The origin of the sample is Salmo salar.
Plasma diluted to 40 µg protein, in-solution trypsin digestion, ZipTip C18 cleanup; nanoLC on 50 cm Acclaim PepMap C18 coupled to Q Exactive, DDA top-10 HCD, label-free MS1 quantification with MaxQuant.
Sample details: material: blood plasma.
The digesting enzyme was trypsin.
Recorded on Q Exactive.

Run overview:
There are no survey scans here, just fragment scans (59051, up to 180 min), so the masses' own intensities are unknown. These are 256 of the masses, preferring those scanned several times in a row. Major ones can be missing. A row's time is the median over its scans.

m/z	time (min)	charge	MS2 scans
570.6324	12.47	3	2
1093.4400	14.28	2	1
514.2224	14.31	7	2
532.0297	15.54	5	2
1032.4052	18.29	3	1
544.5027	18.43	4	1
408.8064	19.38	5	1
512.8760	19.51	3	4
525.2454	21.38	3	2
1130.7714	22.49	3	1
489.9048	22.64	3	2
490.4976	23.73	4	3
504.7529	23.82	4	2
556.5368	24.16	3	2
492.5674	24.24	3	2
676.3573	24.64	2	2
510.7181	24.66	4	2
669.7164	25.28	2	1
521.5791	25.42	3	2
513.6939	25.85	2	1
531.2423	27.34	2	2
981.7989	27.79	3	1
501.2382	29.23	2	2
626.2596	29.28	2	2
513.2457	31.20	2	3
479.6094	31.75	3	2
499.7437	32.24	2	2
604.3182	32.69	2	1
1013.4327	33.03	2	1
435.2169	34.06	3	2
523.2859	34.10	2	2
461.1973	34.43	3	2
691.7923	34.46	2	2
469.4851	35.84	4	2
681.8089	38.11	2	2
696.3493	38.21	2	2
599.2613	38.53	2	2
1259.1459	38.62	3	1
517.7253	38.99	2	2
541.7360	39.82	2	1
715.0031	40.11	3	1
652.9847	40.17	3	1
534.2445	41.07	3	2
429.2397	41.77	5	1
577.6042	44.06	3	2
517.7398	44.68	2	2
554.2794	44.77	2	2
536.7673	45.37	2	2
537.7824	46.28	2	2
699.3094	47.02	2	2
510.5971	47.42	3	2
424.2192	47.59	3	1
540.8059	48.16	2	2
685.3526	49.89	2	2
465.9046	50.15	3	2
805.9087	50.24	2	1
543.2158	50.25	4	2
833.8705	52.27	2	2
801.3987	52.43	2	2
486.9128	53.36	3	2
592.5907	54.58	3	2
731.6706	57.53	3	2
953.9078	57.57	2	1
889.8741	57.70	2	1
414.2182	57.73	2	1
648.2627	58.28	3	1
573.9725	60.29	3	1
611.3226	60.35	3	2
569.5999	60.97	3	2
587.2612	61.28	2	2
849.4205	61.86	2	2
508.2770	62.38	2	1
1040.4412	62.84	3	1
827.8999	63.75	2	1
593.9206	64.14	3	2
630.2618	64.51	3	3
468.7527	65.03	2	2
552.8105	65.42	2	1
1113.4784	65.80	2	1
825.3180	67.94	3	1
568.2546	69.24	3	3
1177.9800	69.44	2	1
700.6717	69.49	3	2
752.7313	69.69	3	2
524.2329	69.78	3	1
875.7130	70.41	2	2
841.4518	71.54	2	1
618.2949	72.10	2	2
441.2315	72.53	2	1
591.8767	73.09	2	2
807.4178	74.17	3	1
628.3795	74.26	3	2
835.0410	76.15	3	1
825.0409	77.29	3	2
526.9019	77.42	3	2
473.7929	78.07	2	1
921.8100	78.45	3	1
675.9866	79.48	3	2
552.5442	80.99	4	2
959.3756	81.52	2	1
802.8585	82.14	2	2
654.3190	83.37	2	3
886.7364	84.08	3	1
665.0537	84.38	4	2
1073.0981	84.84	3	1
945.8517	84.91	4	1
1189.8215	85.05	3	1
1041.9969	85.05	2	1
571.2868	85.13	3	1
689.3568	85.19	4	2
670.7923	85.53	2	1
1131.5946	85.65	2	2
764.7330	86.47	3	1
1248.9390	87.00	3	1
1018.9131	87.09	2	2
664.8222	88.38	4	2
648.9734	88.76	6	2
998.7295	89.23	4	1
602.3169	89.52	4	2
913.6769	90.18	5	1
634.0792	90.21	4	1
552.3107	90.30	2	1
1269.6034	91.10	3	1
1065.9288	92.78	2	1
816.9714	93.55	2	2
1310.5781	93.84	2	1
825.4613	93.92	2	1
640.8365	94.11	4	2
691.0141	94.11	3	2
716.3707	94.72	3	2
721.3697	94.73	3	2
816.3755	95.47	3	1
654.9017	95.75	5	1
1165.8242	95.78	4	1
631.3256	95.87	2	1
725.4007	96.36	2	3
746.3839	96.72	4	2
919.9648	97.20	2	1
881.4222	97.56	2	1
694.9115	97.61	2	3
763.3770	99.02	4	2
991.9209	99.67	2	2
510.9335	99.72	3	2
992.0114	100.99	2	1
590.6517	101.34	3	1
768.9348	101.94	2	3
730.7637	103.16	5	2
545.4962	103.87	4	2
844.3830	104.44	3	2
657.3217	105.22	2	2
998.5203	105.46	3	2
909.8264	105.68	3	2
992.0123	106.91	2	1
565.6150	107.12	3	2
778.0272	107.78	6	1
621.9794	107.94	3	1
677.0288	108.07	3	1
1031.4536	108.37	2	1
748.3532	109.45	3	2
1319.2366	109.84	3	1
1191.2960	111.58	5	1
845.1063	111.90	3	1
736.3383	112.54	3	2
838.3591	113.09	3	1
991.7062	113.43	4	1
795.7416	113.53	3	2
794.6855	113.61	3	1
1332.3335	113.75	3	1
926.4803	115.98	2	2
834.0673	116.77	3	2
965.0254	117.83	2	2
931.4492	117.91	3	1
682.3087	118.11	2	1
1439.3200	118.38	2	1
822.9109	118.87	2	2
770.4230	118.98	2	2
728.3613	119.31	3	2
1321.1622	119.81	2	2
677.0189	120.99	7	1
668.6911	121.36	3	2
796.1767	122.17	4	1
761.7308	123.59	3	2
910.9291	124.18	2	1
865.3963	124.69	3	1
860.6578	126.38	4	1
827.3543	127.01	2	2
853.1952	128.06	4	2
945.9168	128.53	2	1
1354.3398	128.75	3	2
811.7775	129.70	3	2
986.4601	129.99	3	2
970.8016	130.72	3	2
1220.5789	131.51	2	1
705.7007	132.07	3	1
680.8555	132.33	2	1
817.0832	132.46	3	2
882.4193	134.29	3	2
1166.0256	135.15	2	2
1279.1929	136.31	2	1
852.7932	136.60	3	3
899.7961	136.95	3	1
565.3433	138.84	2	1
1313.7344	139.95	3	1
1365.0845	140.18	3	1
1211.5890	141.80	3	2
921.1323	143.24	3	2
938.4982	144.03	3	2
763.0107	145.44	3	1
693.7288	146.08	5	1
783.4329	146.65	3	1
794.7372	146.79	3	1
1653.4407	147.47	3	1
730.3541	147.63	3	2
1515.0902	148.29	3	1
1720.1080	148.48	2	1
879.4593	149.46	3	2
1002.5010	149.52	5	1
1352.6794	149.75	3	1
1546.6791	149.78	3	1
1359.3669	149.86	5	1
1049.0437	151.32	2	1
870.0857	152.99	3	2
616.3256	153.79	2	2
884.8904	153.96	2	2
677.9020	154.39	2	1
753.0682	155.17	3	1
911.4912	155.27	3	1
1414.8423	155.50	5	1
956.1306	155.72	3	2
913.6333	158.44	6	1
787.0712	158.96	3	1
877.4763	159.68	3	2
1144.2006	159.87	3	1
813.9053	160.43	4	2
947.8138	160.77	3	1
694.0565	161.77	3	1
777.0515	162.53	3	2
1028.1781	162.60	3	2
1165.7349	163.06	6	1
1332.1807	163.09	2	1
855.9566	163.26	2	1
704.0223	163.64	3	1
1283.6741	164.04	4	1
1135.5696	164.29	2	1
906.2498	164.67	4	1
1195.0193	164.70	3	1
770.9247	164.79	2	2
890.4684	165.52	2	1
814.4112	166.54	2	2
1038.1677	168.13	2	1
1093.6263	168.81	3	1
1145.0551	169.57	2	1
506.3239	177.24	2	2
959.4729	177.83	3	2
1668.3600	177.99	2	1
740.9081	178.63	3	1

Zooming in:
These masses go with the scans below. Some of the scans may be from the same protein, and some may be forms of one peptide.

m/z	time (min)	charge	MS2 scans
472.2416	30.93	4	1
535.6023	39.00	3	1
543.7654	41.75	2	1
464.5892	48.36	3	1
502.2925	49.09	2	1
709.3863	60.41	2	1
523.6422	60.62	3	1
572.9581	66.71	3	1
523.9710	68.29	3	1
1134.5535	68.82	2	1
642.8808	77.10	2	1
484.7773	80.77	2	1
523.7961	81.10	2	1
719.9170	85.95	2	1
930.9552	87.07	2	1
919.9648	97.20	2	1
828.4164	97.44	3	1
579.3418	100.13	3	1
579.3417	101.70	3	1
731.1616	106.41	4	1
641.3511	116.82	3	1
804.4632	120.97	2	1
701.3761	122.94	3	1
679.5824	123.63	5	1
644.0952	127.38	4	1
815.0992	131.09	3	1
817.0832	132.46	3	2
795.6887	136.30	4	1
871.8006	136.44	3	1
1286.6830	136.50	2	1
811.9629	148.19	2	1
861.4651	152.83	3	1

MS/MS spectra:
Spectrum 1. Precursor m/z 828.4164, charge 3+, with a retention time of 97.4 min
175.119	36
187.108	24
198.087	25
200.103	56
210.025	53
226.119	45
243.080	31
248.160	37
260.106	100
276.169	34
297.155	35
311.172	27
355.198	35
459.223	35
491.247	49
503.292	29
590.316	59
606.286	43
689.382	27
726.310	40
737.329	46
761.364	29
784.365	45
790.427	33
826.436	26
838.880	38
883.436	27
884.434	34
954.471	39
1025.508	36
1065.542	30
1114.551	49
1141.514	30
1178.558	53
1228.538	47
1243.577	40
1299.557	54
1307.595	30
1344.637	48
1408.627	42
Suggested sequence: QSIFISVSVLTEGGGEM(ox)VEAEKR at M+1
Confidence: 90%
Close rivals: none found
From: Complement C3 (LOC106595495, A0A1S3QRL5)
Ion assignments: 175.119 = y1, 198.087 = b2-18, 311.172 = b3-18, 459.223 = b4-17, 503.292 = y4, 761.364 = y14^2, 1114.551 = y11-64, 1178.558 = y11, 1307.595 = y12, 1344.637 = y13-64, 1408.627 = y13

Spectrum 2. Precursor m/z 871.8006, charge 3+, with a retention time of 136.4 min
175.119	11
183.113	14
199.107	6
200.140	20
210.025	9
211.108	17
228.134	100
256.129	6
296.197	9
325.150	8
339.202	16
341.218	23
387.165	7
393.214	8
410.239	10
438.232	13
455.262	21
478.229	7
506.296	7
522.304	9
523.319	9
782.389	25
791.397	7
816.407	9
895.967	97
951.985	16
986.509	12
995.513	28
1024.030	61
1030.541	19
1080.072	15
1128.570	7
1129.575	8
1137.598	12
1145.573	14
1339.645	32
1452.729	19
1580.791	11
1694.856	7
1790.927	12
Suggested sequence: INLNLGPTPIQIH(cam)DLTYMFLSR
Confidence: 90%
Close rivals: none found
From: Complement C3 (LOC106595495, A0A1S3QRL5)
Ion assignments: 175.119 = y1, 199.107 = internal PT, 200.140 = a2, 211.108 = b2-17, 228.134 = b2, 256.129 = internal GPT, 339.202 = internal PIQ, 341.218 = b3, 438.232 = b4-17, 455.262 = b4, 522.304 = y4, 782.389 = y12-17^2, 816.407 = y6, 895.967 = y14^2, 986.509 = y16-17^2, 1030.541 = y8, 1080.072 = y18^2, 1128.570 = y19-17^2, 1145.573 = y9, 1339.645 = y10, 1452.729 = y11, 1580.791 = y12, 1790.927 = y14

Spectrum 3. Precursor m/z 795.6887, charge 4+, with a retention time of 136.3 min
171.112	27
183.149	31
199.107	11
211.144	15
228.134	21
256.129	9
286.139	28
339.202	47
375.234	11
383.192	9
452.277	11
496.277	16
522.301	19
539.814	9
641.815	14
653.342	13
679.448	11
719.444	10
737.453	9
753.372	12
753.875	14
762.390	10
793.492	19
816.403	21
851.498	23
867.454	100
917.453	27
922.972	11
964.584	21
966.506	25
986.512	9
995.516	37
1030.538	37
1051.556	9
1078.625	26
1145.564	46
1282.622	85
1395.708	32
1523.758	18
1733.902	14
Compared with scan 2, the neutral mass is about 566.35 Da heavier. Recurring here: that scan's y4, y6, y8 and y9.
Suggested sequence: IGDPIKINLNLGPTPIQIHDLTYMFLSR
Confidence: 99%
Close rivals: none found
From: Complement C3 (LOC106595495, A0A1S3QRL5)
Ion assignments: 171.112 = b2, 183.149 = internal PI-28, 199.107 = internal PT, 211.144 = internal PI, 228.134 = internal IN, 256.129 = internal GPT, 286.139 = b3, 339.202 = internal PIQ, 375.234 = y3, 383.192 = b4, 496.277 = b5, 522.301 = y4, 539.814 = b10^2, 641.815 = y10^2, 653.342 = y5, 679.448 = internal PIKINL, 719.444 = b7-18, 737.453 = b7, 753.875 = y12-17^2, 762.390 = y12^2, 816.403 = y6, 851.498 = b8, 867.454 = y14^2, 917.453 = y7, 964.584 = b9, 966.506 = y16^2, 1030.538 = y8, 1051.556 = y18^2, 1078.625 = b10, 1145.564 = y9, 1282.622 = y10, 1395.708 = y11, 1523.758 = y12, 1733.902 = y14

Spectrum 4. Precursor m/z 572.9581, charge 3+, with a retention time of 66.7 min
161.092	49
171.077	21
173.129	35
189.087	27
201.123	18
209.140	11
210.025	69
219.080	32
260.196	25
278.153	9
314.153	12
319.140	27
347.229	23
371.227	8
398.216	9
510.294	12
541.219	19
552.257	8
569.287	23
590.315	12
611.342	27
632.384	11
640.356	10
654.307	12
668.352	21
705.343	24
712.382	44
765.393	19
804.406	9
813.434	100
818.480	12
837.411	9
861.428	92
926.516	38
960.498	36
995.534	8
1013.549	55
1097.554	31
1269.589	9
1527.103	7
Suggested sequence: STGNFLHVGVDSNELK
Confidence: 99%
Close rivals: none found
From: Complement C3 (LOC106595495, A0A1S3QRL5)
Ion assignments: 161.092 = a2, 171.077 = b2-18, 189.087 = b2, 260.196 = y2, 319.140 = internal GNF, 371.227 = y3-18, 398.216 = internal FLH, 590.315 = y5, 705.343 = y6, 804.406 = y7, 861.428 = y8, 960.498 = y9, 1097.554 = y10

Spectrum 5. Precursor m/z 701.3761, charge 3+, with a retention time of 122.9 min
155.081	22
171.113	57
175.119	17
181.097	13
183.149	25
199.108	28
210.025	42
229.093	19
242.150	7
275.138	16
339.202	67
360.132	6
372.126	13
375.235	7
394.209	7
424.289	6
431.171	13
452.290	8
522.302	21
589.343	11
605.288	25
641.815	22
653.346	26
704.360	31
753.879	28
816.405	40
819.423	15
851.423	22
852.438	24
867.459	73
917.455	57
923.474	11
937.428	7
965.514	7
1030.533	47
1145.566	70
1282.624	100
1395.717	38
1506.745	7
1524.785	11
Compared with scan 2, this peptide measures about 511.27 Da lighter. Shared peaks include that scan's y1, y4, y6, y8 and y9.
Suggested sequence: LGPTPIQIHDLTYMFLSR
Confidence: 99%
Close rivals: none found
From: Complement C3 (LOC106595495, A0A1S3QRL5)
Ion assignments: 155.081 = internal GP, 171.113 = b2, 175.119 = y1, 181.097 = internal PT-18, 199.108 = internal PT, 242.150 = internal IQ, 339.202 = internal PIQ, 375.235 = y3, 452.290 = internal PIQI, 522.302 = y4, 589.343 = internal PIQIH, 641.815 = y10^2, 653.346 = y5, 753.879 = y12-17^2, 816.405 = y6, 867.459 = y14^2, 917.455 = y7, 1030.533 = y8, 1145.566 = y9, 1282.624 = y10, 1395.717 = y11, 1506.745 = y12-17

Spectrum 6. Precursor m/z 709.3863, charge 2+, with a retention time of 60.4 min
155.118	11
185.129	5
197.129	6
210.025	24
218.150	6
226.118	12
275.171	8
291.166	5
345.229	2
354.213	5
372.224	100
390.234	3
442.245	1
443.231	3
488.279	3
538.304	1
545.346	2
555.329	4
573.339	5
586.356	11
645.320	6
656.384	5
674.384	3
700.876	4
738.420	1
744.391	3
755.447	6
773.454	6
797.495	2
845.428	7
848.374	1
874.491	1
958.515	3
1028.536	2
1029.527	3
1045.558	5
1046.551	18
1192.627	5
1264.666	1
Suggested sequence: (+26)-KAFSLTVTGDPGAK
Confidence: 90%
Close rivals: none found
From: Complement C3 (LOC106595495, A0A1S3QRL5)
Ion assignments: 155.118 = b1, 218.150 = y2, 226.118 = internal PGA, 275.171 = y3, 345.229 = a3, 354.213 = y4-18, 372.224 = y4, 442.245 = b4-18, 443.231 = b4-17, 545.346 = a5, 555.329 = b5-18, 573.339 = b5, 645.320 = y7, 656.384 = b6-18, 674.384 = b6, 700.876 = parent-17^2, 744.391 = y8, 755.447 = b7-18, 773.454 = b7, 845.428 = y9, 874.491 = b8, 958.515 = y10, 1028.536 = b10-18, 1029.527 = b10-17, 1045.558 = y11, 1046.551 = b10, 1192.627 = y12

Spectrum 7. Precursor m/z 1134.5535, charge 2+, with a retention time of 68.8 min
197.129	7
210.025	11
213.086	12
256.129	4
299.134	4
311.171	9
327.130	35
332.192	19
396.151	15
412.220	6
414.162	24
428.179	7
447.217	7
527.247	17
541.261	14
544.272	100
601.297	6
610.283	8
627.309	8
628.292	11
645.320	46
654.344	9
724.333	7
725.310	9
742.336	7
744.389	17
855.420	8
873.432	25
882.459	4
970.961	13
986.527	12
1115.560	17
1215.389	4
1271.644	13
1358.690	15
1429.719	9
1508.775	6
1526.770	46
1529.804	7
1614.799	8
Suggested sequence: ITNPDNSPASGVEIEVTPDNAK
Confidence: 98%
Close rivals: none found
From: Complement C3 (LOC106595495, A0A1S3QRL5)
Ion assignments: 197.129 = b2-18, 213.086 = internal PD, 256.129 = internal SPA, 299.134 = internal NSP, 311.171 = b3-18, 327.130 = internal NPD, 332.192 = y3, 412.220 = internal PASGV, 414.162 = internal PDNS, 428.179 = internal TNPD, 447.217 = y4, 527.247 = y5-17, 541.261 = b5, 544.272 = y5, 627.309 = y6-18, 628.292 = y6-17, 645.320 = y6, 724.333 = b7-18, 725.310 = b7-17, 742.336 = b7, 744.389 = y7, 855.420 = y8-18, 873.432 = y8, 1115.560 = y10, 1271.644 = y12, 1358.690 = y13, 1429.719 = y14, 1526.770 = y15

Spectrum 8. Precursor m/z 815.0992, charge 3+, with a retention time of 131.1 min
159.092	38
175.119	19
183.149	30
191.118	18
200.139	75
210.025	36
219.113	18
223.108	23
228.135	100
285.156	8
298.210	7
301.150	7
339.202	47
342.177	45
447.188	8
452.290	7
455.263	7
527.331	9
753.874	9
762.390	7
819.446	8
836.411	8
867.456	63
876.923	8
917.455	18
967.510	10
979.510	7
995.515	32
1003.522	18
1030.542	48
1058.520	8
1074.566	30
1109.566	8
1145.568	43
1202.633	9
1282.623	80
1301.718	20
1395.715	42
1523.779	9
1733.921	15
Against scan 2, this peptide measures about 170.10 Da lighter. The peaks in common include scan 2's y1, y8 and y9. Shifted by that mass: that scan's y11 to 1282.623 (y10 here).
Suggested sequence: NLNLGPTPIQIHDLTYMFLSR
Confidence: 99%
Close rivals: none found
From: Complement C3 (LOC106595495, A0A1S3QRL5)
Ion assignments: 175.119 = y1, 200.139 = a2, 228.135 = b2, 285.156 = internal NLG, 339.202 = internal PIQ, 342.177 = b3, 452.290 = internal PIQI, 455.263 = b4, 753.874 = y12-17^2, 762.390 = y12^2, 867.456 = y14^2, 917.455 = y7, 1030.542 = y8, 1145.568 = y9, 1282.623 = y10, 1395.715 = y11, 1523.779 = y12, 1733.921 = y14

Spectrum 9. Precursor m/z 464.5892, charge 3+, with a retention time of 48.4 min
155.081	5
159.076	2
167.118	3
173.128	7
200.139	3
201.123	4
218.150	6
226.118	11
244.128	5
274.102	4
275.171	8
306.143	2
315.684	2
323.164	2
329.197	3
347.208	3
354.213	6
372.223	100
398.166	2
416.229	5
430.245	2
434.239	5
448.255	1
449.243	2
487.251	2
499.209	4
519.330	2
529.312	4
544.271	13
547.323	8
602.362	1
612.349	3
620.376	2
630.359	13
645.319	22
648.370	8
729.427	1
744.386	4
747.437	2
Compared with scan 6, this peptide measures about 26.01 Da lighter. Shared peaks include that scan's y2, y3, y4, y7 and y8. Shifted by that mass: scan 6's b5 to 547.323, b6 to 648.370, b7 to 747.437.
Suggested sequence: KAFSLTVTGDPGAK
Confidence: 99%
Close rivals: none found
From: Complement C3 (LOC106595495, A0A1S3QRL5)
Ion assignments: 155.081 = internal PG, 159.076 = internal TG, 200.139 = b2, 201.123 = y2-17, 218.150 = y2, 226.118 = internal PGA, 244.128 = y5^2, 274.102 = internal TGD, 275.171 = y3, 306.143 = internal AFS, 315.684 = b6-18^2, 323.164 = y7^2, 329.197 = b3-18, 347.208 = b3, 354.213 = y4-18, 372.223 = y4, 416.229 = b4-18, 434.239 = b4, 487.251 = y5, 519.330 = a5, 529.312 = b5-18, 544.271 = y6, 547.323 = b5, 620.376 = a6, 630.359 = b6-18, 645.319 = y7, 648.370 = b6, 729.427 = b7-18, 744.386 = y8, 747.437 = b7

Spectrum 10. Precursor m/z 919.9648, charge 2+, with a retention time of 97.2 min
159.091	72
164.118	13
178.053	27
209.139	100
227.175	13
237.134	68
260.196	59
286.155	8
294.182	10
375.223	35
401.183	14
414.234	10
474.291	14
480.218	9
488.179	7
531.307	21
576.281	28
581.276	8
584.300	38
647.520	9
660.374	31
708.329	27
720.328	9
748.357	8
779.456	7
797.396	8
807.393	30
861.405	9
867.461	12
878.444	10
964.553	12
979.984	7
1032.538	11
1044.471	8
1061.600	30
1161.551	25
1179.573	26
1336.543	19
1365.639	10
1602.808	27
Suggested sequence: HVGADDLVADSVWVDIK
Confidence: 99%
Close rivals: none found
From: Complement C3 (LOC106595495, A0A1S3QRL5)
Ion assignments: 159.091 = W immonium, 209.139 = a2, 237.134 = b2, 260.196 = y2, 286.155 = internal VW, 375.223 = y3, 401.183 = internal WVD, 474.291 = y4, 480.218 = b5, 581.276 = b12-18^2, 660.374 = y5, 708.329 = b7, 807.393 = b8, 878.444 = b9, 1032.538 = y9, 1161.551 = b12-18, 1179.573 = b12, 1365.639 = b13, 1602.808 = y15

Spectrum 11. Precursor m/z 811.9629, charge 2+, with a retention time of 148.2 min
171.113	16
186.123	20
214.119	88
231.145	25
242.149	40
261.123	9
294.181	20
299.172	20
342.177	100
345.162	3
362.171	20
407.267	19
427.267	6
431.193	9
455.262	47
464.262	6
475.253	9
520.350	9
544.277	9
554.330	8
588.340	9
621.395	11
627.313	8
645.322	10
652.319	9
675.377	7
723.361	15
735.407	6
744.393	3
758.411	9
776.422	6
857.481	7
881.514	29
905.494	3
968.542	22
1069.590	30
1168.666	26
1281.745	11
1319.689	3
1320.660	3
Suggested sequence: (carb)-GIQIVTSPYTILFK
Confidence: 90%
Close rivals: none found
From: Complement C3 (LOC106595495, A0A1S3QRL5)
Ion assignments: 186.123 = a2, 214.119 = b2, 242.149 = internal IQ, 261.123 = internal PY, 294.181 = y2, 342.177 = b3, 362.171 = internal PYT, 407.267 = y3, 427.267 = a4, 455.262 = b4, 475.253 = internal PYTI, 520.350 = y4, 554.330 = b5, 588.340 = internal PYTIL, 621.395 = y5, 735.407 = internal PYTILF, 881.514 = y7, 968.542 = y8, 1069.590 = y9, 1168.666 = y10, 1281.745 = y11

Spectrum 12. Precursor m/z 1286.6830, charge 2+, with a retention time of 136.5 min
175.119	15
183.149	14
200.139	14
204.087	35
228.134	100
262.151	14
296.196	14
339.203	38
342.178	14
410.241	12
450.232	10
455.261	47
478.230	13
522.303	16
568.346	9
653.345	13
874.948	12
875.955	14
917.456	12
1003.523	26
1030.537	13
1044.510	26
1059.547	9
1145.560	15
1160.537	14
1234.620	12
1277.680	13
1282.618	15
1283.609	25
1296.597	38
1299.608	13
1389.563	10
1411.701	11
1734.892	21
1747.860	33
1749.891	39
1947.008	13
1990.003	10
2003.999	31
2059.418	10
Relative to scan 2, this peptide measures about 41.03 Da lighter. Shared peaks include that scan's b2, b4, y1, y4, y8 and y9. Shifted by that mass, divided by the ion's charge: scan 2's y11 to 1411.701, y14 to 1749.891, y18^2 to 1059.547.
Suggested sequence: INLNLGPTPIQIH(ox)DLTYMFLSR
Confidence: 60%
Close rivals: INLNLGPTP(ox)IQIHDLTYMFLSR - 35%
From: Complement C3 (LOC106595495, A0A1S3QRL5)
Ion assignments (first sequence): 175.119 = y1, 200.139 = a2, 228.134 = b2, 262.151 = y2, 339.203 = internal PIQ, 342.178 = internal NLN, 455.261 = b4, 522.303 = y4, 568.346 = b5, 653.345 = y5, 917.456 = y7, 1030.537 = y8, 1059.547 = y18^2, 1145.560 = y9, 1277.680 = parent-18^2, 1411.701 = y11, 1749.891 = y14

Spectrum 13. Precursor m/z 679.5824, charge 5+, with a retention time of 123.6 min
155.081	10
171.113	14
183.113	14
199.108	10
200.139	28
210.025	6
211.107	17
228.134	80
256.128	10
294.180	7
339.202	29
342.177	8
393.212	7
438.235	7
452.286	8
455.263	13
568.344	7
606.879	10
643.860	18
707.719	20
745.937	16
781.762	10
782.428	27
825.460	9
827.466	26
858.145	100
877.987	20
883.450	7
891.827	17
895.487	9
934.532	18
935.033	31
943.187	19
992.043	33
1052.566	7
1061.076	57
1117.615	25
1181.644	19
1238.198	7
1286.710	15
Suggested sequence: INLNLGPTPIQIHDLTYMFLSRGQLVKVGR
Confidence: 90%
Close rivals: none found
From: Complement C3 (LOC106595495, A0A1S3QRL5)
Ion assignments: 200.139 = a2, 211.107 = b2-17, 228.134 = b2, 256.128 = internal GPT, 339.202 = internal PIQ, 342.177 = internal NLN, 438.235 = b4-17, 452.286 = internal PIQI, 455.263 = b4, 568.344 = b5, 606.879 = y11^2, 745.937 = y13^2, 825.460 = y21^3, 827.466 = y14^2, 877.987 = y15^2, 934.532 = y16^2, 935.033 = y16^2+i, 992.043 = y17^2

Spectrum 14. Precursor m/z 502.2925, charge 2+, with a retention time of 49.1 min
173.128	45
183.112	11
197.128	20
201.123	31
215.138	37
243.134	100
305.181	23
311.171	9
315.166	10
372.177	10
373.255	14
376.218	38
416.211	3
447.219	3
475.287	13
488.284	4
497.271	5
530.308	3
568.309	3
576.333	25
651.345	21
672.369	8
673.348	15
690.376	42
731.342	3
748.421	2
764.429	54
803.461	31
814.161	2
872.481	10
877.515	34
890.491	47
Suggested sequence: ISLNTVASAK
Confidence: 99%
Close rivals: none found
From: Complement C3 (LOC106595495, A0A1S3QRL5)
Ion assignments: 173.128 = a2, 183.112 = b2-18, 201.123 = b2, 305.181 = y3, 315.166 = internal SLN, 376.218 = y4, 416.211 = internal SLNT, 475.287 = y5, 576.333 = y6, 672.369 = y7-18, 673.348 = y7-17, 690.376 = y7, 803.461 = y8, 872.481 = y9-18, 890.491 = y9

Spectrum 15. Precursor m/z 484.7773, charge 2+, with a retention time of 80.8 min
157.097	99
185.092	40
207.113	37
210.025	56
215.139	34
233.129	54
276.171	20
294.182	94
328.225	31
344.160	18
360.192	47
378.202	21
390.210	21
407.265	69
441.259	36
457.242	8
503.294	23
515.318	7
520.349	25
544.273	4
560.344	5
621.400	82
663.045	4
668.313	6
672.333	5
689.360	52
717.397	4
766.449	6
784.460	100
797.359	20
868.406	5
Against scan 11, the neutral mass is about 654.37 Da lighter. Shared peaks include scan 11's y2, y3, y4 and y5.
Suggested sequence: SPYTILFK
Confidence: 99%
Close rivals: none found
From: Complement C3 (LOC106595495, A0A1S3QRL5)
Ion assignments: 157.097 = a2, 185.092 = b2, 215.139 = internal TI, 276.171 = y2-18, 294.182 = y2, 328.225 = internal TIL, 360.192 = internal YTI-18, 378.202 = internal YTI, 407.265 = y3, 441.259 = y7^2, 520.349 = y4, 544.273 = b5-18, 621.400 = y5, 766.449 = y6-18, 784.460 = y6

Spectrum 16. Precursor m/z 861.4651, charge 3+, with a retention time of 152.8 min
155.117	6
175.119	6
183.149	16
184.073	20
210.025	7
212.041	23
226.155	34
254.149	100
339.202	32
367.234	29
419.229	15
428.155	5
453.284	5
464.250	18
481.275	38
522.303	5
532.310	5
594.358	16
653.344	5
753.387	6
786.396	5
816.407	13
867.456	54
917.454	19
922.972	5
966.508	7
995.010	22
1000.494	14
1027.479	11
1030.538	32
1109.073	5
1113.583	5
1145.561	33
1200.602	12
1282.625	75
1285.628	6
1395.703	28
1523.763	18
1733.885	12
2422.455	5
Against scan 2, this peptide measures about 31.01 Da lighter. The peaks in common include that scan's y1, y4, y6, y8 and y9.
Suggested sequence: (+26)-INLNLGPTPIQIHDLTYMFLSR
Confidence: 90%
Close rivals: none found
From: Complement C3 (LOC106595495, A0A1S3QRL5)
Ion assignments: 175.119 = y1, 226.155 = a2, 254.149 = b2, 339.202 = internal PIQ, 367.234 = b3, 453.284 = a4, 464.250 = b4-17, 481.275 = b4, 522.303 = y4, 594.358 = b5, 653.344 = y5, 753.387 = y12-18^2, 816.407 = y6, 867.456 = y14^2, 917.454 = y7, 966.508 = y16^2, 995.010 = y17^2, 1030.538 = y8, 1145.561 = y9, 1282.625 = y10, 1395.703 = y11, 1523.763 = y12, 1733.885 = y14

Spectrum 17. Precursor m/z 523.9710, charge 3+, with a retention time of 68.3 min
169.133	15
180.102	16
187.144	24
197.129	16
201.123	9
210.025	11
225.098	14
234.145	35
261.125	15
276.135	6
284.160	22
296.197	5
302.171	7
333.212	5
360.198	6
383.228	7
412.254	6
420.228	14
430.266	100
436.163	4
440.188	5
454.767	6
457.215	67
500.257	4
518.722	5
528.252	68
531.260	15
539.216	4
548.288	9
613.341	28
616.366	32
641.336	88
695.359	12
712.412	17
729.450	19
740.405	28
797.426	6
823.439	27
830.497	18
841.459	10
Suggested sequence: RQGN(deam)ALVTLSVPVSK
Confidence: 80%
Close rivals: RQ(deam)GNALVTLSVPVSK - 15%
From: Complement C3 (LOC106595495, A0A1S3QRL5)
Ion assignments (first sequence): 169.133 = internal VP-28, 197.129 = internal VP, 201.123 = internal VT, 234.145 = y2, 284.160 = internal SVP, 296.197 = internal VPV, 302.171 = internal TLS, 333.212 = y3, 383.228 = internal SVPV, 412.254 = y4-18, 430.266 = y4, 440.188 = b4-17, 457.215 = b4, 500.257 = a5, 528.252 = b5, 613.341 = a6, 616.366 = y6, 641.336 = b6, 712.412 = a7, 729.450 = y7, 740.405 = b7, 823.439 = b8-18, 830.497 = y8, 841.459 = b8

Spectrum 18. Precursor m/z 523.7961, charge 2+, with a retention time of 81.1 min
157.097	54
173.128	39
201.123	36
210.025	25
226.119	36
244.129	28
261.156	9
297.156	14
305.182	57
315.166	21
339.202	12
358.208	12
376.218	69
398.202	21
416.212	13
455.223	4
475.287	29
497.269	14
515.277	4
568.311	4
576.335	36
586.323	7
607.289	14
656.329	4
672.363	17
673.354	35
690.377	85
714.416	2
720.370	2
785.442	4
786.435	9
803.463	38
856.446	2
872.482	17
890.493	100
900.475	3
Compared with scan 14, the neutral mass is about 43.01 Da heavier. Shared peaks include that scan's y3, y4, y5, y6, y7, y8 and y9. Moved by the same mass: scan 14's b2 to 244.129.
Suggested sequence: (carb)-ISLNTVASAK
Confidence: 90%
Close rivals: none found
From: Complement C3 (LOC106595495, A0A1S3QRL5)
Ion assignments: 157.097 = b1, 201.123 = y2-17, 226.119 = b2-18, 244.129 = b2, 297.156 = internal SLN-18, 305.182 = y3, 315.166 = internal SLN, 339.202 = b3-18, 358.208 = y4-18, 376.218 = y4, 416.212 = internal SLNT, 475.287 = y5, 515.277 = parent-17^2, 576.335 = y6, 672.363 = y7-18, 673.354 = y7-17, 690.377 = y7, 786.435 = y8-17, 803.463 = y8, 872.482 = y9-18, 890.493 = y9, 900.475 = b9

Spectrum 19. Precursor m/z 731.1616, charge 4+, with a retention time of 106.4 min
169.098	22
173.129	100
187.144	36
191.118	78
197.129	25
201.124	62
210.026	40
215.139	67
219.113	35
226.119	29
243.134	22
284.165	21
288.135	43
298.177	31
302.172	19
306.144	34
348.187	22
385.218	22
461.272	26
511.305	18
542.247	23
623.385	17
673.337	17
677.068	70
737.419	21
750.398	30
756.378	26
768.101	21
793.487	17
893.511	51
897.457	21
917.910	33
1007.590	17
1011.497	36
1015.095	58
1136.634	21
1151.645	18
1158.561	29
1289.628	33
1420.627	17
Suggested sequence: AFSLTVTGDPGAKVGLVAVDKGVYILNSK at M+2
Confidence: 90%
Close rivals: none found
From: Complement C3 (LOC106595495, A0A1S3QRL5)
Ion assignments: 191.118 = a2, 219.113 = b2, 226.119 = internal PGA, 288.135 = b3-18, 302.172 = internal SLT, 306.144 = b3, 348.187 = y3, 461.272 = y4, 511.305 = y9^2, 737.419 = y6, 893.511 = y8, 1136.634 = y10

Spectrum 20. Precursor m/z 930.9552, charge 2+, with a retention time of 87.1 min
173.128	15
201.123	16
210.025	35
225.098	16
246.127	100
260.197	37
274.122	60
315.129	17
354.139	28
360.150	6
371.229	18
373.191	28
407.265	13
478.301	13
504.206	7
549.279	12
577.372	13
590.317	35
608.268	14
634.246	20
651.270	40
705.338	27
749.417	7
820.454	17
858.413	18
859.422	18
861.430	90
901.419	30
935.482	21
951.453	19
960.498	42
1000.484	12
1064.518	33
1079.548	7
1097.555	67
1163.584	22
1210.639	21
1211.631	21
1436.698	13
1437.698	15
Relative to scan 4, this peptide measures about 144.04 Da heavier. Recurring here: scan 4's y2, y5, y6, y8, y9 and y10.
Suggested sequence: (carb)-TSTGNFLHVGVDSNELK
Confidence: 85%
Close rivals: something unlisted - 15%
From: Complement C3 (LOC106595495, A0A1S3QRL5)
Ion assignments: 260.197 = y2, 315.129 = b3-18, 360.150 = internal STGN, 371.229 = y3-18, 504.206 = b5, 549.279 = y10^2, 590.317 = y5, 634.246 = b6-17, 651.270 = b6, 705.338 = y6, 861.430 = y8, 901.419 = b8, 960.498 = y9, 1000.484 = b9, 1079.548 = y10-18, 1097.555 = y10, 1210.639 = y11

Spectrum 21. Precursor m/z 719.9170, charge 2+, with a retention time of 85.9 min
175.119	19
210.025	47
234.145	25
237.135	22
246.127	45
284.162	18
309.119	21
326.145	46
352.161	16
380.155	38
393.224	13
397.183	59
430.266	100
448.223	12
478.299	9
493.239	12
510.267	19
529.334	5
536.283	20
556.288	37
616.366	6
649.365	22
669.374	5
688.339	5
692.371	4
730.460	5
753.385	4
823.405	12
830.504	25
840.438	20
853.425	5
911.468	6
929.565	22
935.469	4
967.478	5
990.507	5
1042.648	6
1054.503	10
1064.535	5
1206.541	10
Suggested sequence: (+26)-QGNALVTLSVPVSK
Confidence: 90%
Close rivals: none found
From: Complement C3 (LOC106595495, A0A1S3QRL5)
Ion assignments: 234.145 = y2, 284.162 = internal SVP, 309.119 = b3-17, 326.145 = b3, 380.155 = b4-17, 397.183 = b4, 430.266 = y4, 493.239 = b5-17, 510.267 = b5, 529.334 = y5, 616.366 = y6, 692.371 = b7-18, 830.504 = y8, 929.565 = y9, 1042.648 = y10

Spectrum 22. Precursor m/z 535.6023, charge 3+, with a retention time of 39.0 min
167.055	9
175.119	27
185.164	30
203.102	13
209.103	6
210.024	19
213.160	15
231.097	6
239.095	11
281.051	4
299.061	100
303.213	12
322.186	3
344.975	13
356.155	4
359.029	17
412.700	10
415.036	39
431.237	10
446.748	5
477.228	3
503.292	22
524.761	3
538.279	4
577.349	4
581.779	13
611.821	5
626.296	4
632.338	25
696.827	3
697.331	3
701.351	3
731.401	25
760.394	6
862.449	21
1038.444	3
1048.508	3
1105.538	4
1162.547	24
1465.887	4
Suggested sequence: VLTEGGGEMVEAEKR
Confidence: 99%
Close rivals: none found
From: Complement C3 (LOC106595495, A0A1S3QRL5)
Ion assignments: 175.119 = y1, 185.164 = a2, 203.102 = internal TE-28, 213.160 = b2, 231.097 = internal TE, 303.213 = y2, 503.292 = y4, 524.761 = y9^2, 581.779 = y11^2, 632.338 = y5, 696.827 = y13^2, 697.331 = y13^2+i, 731.401 = y6, 862.449 = y7, 1048.508 = y9, 1105.538 = y10, 1162.547 = y11

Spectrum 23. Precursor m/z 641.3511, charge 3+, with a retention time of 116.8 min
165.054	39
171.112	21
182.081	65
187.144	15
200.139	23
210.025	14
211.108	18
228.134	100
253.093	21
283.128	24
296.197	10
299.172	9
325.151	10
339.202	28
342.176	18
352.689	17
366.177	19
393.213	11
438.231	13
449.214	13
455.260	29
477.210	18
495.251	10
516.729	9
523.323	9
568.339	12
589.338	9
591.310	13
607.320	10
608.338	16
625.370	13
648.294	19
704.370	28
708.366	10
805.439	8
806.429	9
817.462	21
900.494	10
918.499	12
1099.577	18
Relative to scan 2, this peptide measures about 691.35 Da lighter. Shared peaks include that scan's b2 and b4. Shifted by that mass: that scan's y10 to 648.294 (y5 here), y14 to 1099.577 (y9 here).
Suggested sequence: INLNLGPTPIQIHDLTY
Confidence: 95%
Close rivals: none found
From: Complement C3 (LOC106595495, A0A1S3QRL5)
Ion assignments: 171.112 = internal LG, 182.081 = y1, 200.139 = a2, 211.108 = b2-17, 228.134 = b2, 253.093 = internal HD, 283.128 = y2, 339.202 = internal PIQ, 342.176 = internal NLN, 366.177 = internal IHD, 438.231 = b4-17, 455.260 = b4, 568.339 = b5, 608.338 = b6-17, 625.370 = b6, 648.294 = y5, 704.370 = internal PIQIHD, 1099.577 = y9

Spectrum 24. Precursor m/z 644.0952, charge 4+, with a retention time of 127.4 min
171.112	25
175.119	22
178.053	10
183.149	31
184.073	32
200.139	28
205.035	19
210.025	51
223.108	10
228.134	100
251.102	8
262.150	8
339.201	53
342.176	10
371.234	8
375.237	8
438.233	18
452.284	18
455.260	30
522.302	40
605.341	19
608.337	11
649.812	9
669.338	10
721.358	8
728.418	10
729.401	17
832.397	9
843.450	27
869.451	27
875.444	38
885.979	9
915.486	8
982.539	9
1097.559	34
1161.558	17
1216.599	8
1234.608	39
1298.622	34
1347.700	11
Suggested sequence: INLNLGPTPIQIHDLTYM(ox)FLSR at M+1
Confidence: 98%
Close rivals: none found
From: Complement C3 (LOC106595495, A0A1S3QRL5)
Ion assignments: 171.112 = internal LG, 175.119 = y1, 200.139 = a2, 228.134 = b2, 262.150 = y2, 339.201 = internal PIQ, 342.176 = internal NLN, 375.237 = y3, 438.233 = b4-17, 452.284 = internal PIQI, 455.260 = b4, 522.302 = y4, 605.341 = y5-64, 608.337 = b6-17, 649.812 = y10^2, 669.338 = y5, 832.397 = y6, 843.450 = y14-64^2, 869.451 = y7-64, 875.444 = y14^2, 982.539 = y8-64, 1097.559 = y9-64, 1161.558 = y9, 1298.622 = y10, 1347.700 = y11-64

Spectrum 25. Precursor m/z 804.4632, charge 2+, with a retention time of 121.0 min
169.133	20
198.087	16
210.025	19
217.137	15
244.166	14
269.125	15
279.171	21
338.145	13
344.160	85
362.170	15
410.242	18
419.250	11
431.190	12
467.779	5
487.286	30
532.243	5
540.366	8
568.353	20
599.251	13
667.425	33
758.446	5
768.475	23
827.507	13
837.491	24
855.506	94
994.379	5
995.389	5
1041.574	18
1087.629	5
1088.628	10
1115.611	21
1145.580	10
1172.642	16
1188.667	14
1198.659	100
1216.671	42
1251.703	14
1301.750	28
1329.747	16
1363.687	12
Suggested sequence: RGIQIVTSPYTILF
Confidence: 99%
Close rivals: none found
From: Complement C3 (LOC106595495, A0A1S3QRL5)
Ion assignments: 279.171 = y2, 344.160 = internal PYT-18, 362.170 = internal PYT, 419.250 = b8-18^2, 467.779 = b9-18^2, 568.353 = b5, 667.425 = b6, 768.475 = b7, 827.507 = a8, 837.491 = b8-18, 855.506 = b8, 1087.629 = a10, 1115.611 = b10, 1188.667 = a11, 1198.659 = b11-18, 1216.671 = b11, 1301.750 = a12, 1329.747 = b12

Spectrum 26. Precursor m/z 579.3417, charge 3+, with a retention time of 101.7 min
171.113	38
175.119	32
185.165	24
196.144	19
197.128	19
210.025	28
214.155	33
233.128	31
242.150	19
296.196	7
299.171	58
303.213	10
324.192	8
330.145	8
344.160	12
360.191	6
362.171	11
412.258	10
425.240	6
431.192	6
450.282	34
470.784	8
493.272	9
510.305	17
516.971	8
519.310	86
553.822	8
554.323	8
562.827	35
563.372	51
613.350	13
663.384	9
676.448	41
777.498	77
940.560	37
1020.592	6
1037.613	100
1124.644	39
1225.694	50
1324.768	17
Suggested sequence: GIQIVTSPYTILFKR
Confidence: 99%
Close rivals: none found
From: Complement C3 (LOC106595495, A0A1S3QRL5)
Ion assignments: 171.113 = b2, 175.119 = y1, 214.155 = internal IQ-28, 242.150 = internal IQ, 299.171 = b3, 303.213 = y2, 344.160 = internal PYT-18, 362.171 = internal PYT, 412.258 = b4, 450.282 = y3, 470.784 = y7^2, 510.305 = y8-18^2, 519.310 = y8^2, 553.822 = y9-18^2, 554.323 = y9-18^2+i, 562.827 = y9^2, 613.350 = y10^2, 676.448 = y5, 777.498 = y6, 940.560 = y7, 1020.592 = y8-17, 1037.613 = y8, 1124.644 = y9, 1225.694 = y10, 1324.768 = y11

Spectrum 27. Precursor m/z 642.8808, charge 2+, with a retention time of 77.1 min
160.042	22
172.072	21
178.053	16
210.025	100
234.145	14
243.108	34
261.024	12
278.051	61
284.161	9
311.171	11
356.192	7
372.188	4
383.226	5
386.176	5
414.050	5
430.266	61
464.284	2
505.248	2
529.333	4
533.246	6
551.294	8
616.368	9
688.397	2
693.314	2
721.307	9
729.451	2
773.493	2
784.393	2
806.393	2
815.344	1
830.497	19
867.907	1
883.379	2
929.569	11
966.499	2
Relative to scan 21, this peptide measures about 154.07 Da lighter. Recurring here: that scan's y2, y4, y5, y6, y8 and y9. Shifted by that mass: scan 21's b3 to 172.072 (b2 here), b4 to 243.108 (b3 here), b5 to 356.192 (b4 here).
Suggested sequence: GNALVTLSVPVSK
Confidence: 99%
Close rivals: none found
From: Complement C3 (LOC106595495, A0A1S3QRL5)
Ion assignments: 172.072 = b2, 234.145 = y2, 243.108 = b3, 284.161 = internal SVP, 356.192 = b4, 383.226 = internal SVPV, 430.266 = y4, 529.333 = y5, 616.368 = y6, 729.451 = y7, 830.497 = y8, 929.569 = y9

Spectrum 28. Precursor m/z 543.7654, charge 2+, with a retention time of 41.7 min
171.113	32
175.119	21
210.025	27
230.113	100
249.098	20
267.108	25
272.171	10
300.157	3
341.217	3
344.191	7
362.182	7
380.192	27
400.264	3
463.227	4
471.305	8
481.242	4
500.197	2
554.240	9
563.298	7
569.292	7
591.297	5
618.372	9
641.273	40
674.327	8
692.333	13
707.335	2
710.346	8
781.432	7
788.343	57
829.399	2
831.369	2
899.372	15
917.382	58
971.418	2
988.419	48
Suggested sequence: EHITQTFPN
Confidence: 99%
Close rivals: none found
From: Complement C3 (LOC106595495, A0A1S3QRL5)
Ion assignments: 230.113 = y2, 249.098 = b2-18, 267.108 = b2, 362.182 = b3-18, 380.192 = b3, 463.227 = b4-18, 481.242 = b4, 692.333 = b6-18, 707.335 = y6, 710.346 = b6

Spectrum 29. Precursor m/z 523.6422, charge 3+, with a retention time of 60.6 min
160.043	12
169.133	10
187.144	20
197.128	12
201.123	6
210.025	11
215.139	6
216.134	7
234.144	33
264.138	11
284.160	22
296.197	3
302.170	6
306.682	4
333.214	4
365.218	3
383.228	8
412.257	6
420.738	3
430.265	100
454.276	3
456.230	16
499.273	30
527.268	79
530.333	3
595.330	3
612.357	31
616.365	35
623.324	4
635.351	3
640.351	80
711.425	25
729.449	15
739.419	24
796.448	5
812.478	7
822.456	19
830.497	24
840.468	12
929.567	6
Against scan 27, this peptide measures about 284.16 Da heavier. The peaks in common include scan 27's y2, y4, y6, y7, y8 and y9. Moved by the same mass: that scan's b2 to 456.230 (b4 here), b3 to 527.268 (b5 here), b4 to 640.351 (b6 here).
Suggested sequence: RQGNALVTLSVPVSK
Confidence: 99%
Close rivals: none found
From: Complement C3 (LOC106595495, A0A1S3QRL5)
Ion assignments: 169.133 = internal VP-28, 187.144 = internal TL-28, 197.128 = internal VP, 201.123 = internal VT, 215.139 = internal TL, 216.134 = y2-18, 234.144 = y2, 264.138 = b5^2, 284.160 = internal SVP, 296.197 = internal VPV, 302.170 = internal TLS, 333.214 = y3, 383.228 = internal SVPV, 412.257 = y4-18, 420.738 = b8^2, 430.265 = y4, 456.230 = b4, 499.273 = a5, 527.268 = b5, 612.357 = a6, 616.365 = y6, 623.324 = b6-17, 640.351 = b6, 711.425 = a7, 729.449 = y7, 739.419 = b7, 812.478 = a8, 822.456 = b8-18, 830.497 = y8, 840.468 = b8, 929.567 = y9

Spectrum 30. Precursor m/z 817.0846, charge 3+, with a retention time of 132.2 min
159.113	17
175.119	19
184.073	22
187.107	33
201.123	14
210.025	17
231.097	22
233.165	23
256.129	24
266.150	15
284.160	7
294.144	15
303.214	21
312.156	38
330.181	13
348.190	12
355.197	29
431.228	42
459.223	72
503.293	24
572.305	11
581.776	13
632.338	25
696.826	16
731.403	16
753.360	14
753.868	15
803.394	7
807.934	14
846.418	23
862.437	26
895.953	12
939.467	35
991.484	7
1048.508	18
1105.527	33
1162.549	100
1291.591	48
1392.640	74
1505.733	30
Compared with scan 22, the neutral mass is about 844.45 Da heavier. Shared peaks include that scan's y5, y6, y7, y9, y10, y11, y11^2 and y13^2.
Suggested sequence: (pyro)-QSIFISVSVLTEGGGEMVEAEKR
Confidence: 99%
Close rivals: none found
From: Complement C3 (LOC106595495, A0A1S3QRL5)
Ion assignments: 159.113 = internal SV-28, 175.119 = y1, 187.107 = internal SV, 201.123 = internal SI, 231.097 = internal TE, 284.160 = a3, 294.144 = b3-18, 303.214 = y2, 312.156 = b3, 330.181 = internal SIF-18, 348.190 = internal SIF, 431.228 = a4, 459.223 = b4, 503.293 = y4, 572.305 = b5, 581.776 = y11^2, 632.338 = y5, 696.826 = y13^2, 731.403 = y6, 753.360 = y14^2, 753.868 = y14^2+i, 846.418 = y16^2, 862.437 = y7, 895.953 = y17^2, 939.467 = y18^2, 991.484 = y8, 1048.508 = y9, 1105.527 = y10, 1162.549 = y11, 1291.591 = y12, 1392.640 = y13, 1505.733 = y14

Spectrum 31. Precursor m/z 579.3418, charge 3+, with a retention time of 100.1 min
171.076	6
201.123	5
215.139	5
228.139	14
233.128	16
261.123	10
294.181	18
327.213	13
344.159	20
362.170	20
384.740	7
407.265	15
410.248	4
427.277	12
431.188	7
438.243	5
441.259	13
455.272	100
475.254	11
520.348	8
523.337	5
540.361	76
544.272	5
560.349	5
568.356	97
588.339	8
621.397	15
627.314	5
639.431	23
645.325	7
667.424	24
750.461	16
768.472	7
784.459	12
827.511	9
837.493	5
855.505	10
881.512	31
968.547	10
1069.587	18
Against scan 25, this peptide measures about 128.09 Da heavier. Recurring here: scan 25's b5, b6, b7 and b8. Shifted by that mass: that scan's y2 to 407.265 (y3 here).
Suggested sequence: RGIQIVTSPYTILFK
Confidence: 99%
Close rivals: none found
From: Complement C3 (LOC106595495, A0A1S3QRL5)
Ion assignments: 201.123 = internal VT, 215.139 = internal TI, 228.139 = b4^2, 233.128 = internal PY-28, 261.123 = internal PY, 294.181 = y2, 327.213 = b3, 344.159 = internal PYT-18, 362.170 = internal PYT, 384.740 = b7^2, 407.265 = y3, 427.277 = a4, 438.243 = b4-17, 441.259 = y7^2, 455.272 = b4, 475.254 = internal PYTI, 520.348 = y4, 540.361 = a5, 568.356 = b5, 588.339 = internal PYTIL, 621.397 = y5, 639.431 = a6, 667.424 = b6, 750.461 = b7-18, 768.472 = b7, 784.459 = y6, 827.511 = a8, 837.493 = b8-18, 855.505 = b8, 881.512 = y7, 968.547 = y8, 1069.587 = y9

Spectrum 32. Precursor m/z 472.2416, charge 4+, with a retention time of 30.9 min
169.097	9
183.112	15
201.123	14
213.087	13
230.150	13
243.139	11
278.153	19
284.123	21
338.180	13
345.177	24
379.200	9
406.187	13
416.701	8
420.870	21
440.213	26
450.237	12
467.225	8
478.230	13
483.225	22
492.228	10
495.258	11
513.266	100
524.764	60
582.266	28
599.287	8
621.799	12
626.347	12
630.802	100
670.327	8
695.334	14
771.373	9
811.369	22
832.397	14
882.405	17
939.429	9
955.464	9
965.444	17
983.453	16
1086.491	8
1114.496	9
Suggested sequence: TKDPAIPDNRQAEATMK
Confidence: 99%
Close rivals: none found
From: Complement C3 (LOC106595495, A0A1S3QRL5)
Ion assignments: 169.097 = internal PA, 213.087 = internal DP, 230.150 = b2, 278.153 = y2, 284.123 = internal DPA, 345.177 = b3, 379.200 = y3, 420.870 = y11^3, 440.213 = internal IPDN, 450.237 = y4, 495.258 = b5-18, 513.266 = b5, 524.764 = y9^2, 621.799 = y11-18^2, 626.347 = b6, 630.802 = y11^2

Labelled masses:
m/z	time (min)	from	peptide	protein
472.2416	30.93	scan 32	TKDPAIPDNRQAEATMK	Complement C3 (A0A1S3QRL5)
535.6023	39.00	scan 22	VLTEGGGEMVEAEKR	Complement C3 (A0A1S3QRL5)
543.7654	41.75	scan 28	EHITQTFPN	Complement C3 (A0A1S3QRL5)
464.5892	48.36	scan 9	KAFSLTVTGDPGAK	Complement C3 (A0A1S3QRL5)
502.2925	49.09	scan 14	ISLNTVASAK	Complement C3 (A0A1S3QRL5)
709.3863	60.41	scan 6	(+26)-KAFSLTVTGDPGAK	Complement C3 (A0A1S3QRL5)
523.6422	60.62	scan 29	RQGNALVTLSVPVSK	Complement C3 (A0A1S3QRL5)
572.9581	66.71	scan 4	STGNFLHVGVDSNELK	Complement C3 (A0A1S3QRL5)
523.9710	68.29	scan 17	RQGN(deam)ALVTLSVPVSK (site uncertain)	Complement C3 (A0A1S3QRL5)
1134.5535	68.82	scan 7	ITNPDNSPASGVEIEVTPDNAK	Complement C3 (A0A1S3QRL5)
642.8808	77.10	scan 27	GNALVTLSVPVSK	Complement C3 (A0A1S3QRL5)
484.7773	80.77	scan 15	SPYTILFK	Complement C3 (A0A1S3QRL5)
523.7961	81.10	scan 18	(carb)-ISLNTVASAK	Complement C3 (A0A1S3QRL5)
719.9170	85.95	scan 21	(+26)-QGNALVTLSVPVSK	Complement C3 (A0A1S3QRL5)
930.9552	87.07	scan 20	(carb)-TSTGNFLHVGVDSNELK	Complement C3 (A0A1S3QRL5)
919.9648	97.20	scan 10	HVGADDLVADSVWVDIK	Complement C3 (A0A1S3QRL5)
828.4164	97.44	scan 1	QSIFISVSVLTEGGGEM(ox)VEAEKR at M+1	Complement C3 (A0A1S3QRL5)
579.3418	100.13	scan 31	RGIQIVTSPYTILFK	Complement C3 (A0A1S3QRL5)
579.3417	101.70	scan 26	GIQIVTSPYTILFKR	Complement C3 (A0A1S3QRL5)
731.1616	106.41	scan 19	AFSLTVTGDPGAKVGLVAVDKGVYILNSK at M+2	Complement C3 (A0A1S3QRL5)
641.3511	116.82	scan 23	INLNLGPTPIQIHDLTY	Complement C3 (A0A1S3QRL5)
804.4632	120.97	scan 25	RGIQIVTSPYTILF	Complement C3 (A0A1S3QRL5)
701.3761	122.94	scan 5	LGPTPIQIHDLTYMFLSR	Complement C3 (A0A1S3QRL5)
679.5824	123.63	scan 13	INLNLGPTPIQIHDLTYMFLSRGQLVKVGR	Complement C3 (A0A1S3QRL5)
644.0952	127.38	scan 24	INLNLGPTPIQIHDLTYM(ox)FLSR at M+1	Complement C3 (A0A1S3QRL5)
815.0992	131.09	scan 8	NLNLGPTPIQIHDLTYMFLSR	Complement C3 (A0A1S3QRL5)
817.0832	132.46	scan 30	(pyro)-QSIFISVSVLTEGGGEMVEAEKR	Complement C3 (A0A1S3QRL5)
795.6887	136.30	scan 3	IGDPIKINLNLGPTPIQIHDLTYMFLSR	Complement C3 (A0A1S3QRL5)
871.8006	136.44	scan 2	INLNLGPTPIQIH(cam)DLTYMFLSR	Complement C3 (A0A1S3QRL5)
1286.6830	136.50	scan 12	INLNLGPTPIQIH(ox)DLTYMFLSR (site uncertain)	Complement C3 (A0A1S3QRL5)
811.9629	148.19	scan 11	(carb)-GIQIVTSPYTILFK	Complement C3 (A0A1S3QRL5)
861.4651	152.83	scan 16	(+26)-INLNLGPTPIQIHDLTYMFLSR	Complement C3 (A0A1S3QRL5)

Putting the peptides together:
- Scans 1, 2, 3, 4, 5, 6, 7, 8, 9, 10, 11, 12, 13, 14, 15, 16, 17, 18, 19, 20, 21, 22, 23, 24, 25, 26, 27, 28, 29, 30, 31 and 32: 25 peptides of Complement C3 (LOC106595495, A0A1S3QRL5). These scans cover residues 320-328, 335-372, 389-410, 421-430, 438-454, 460-512, 515-529, 542-558 and 580-609 of its 1664 residues.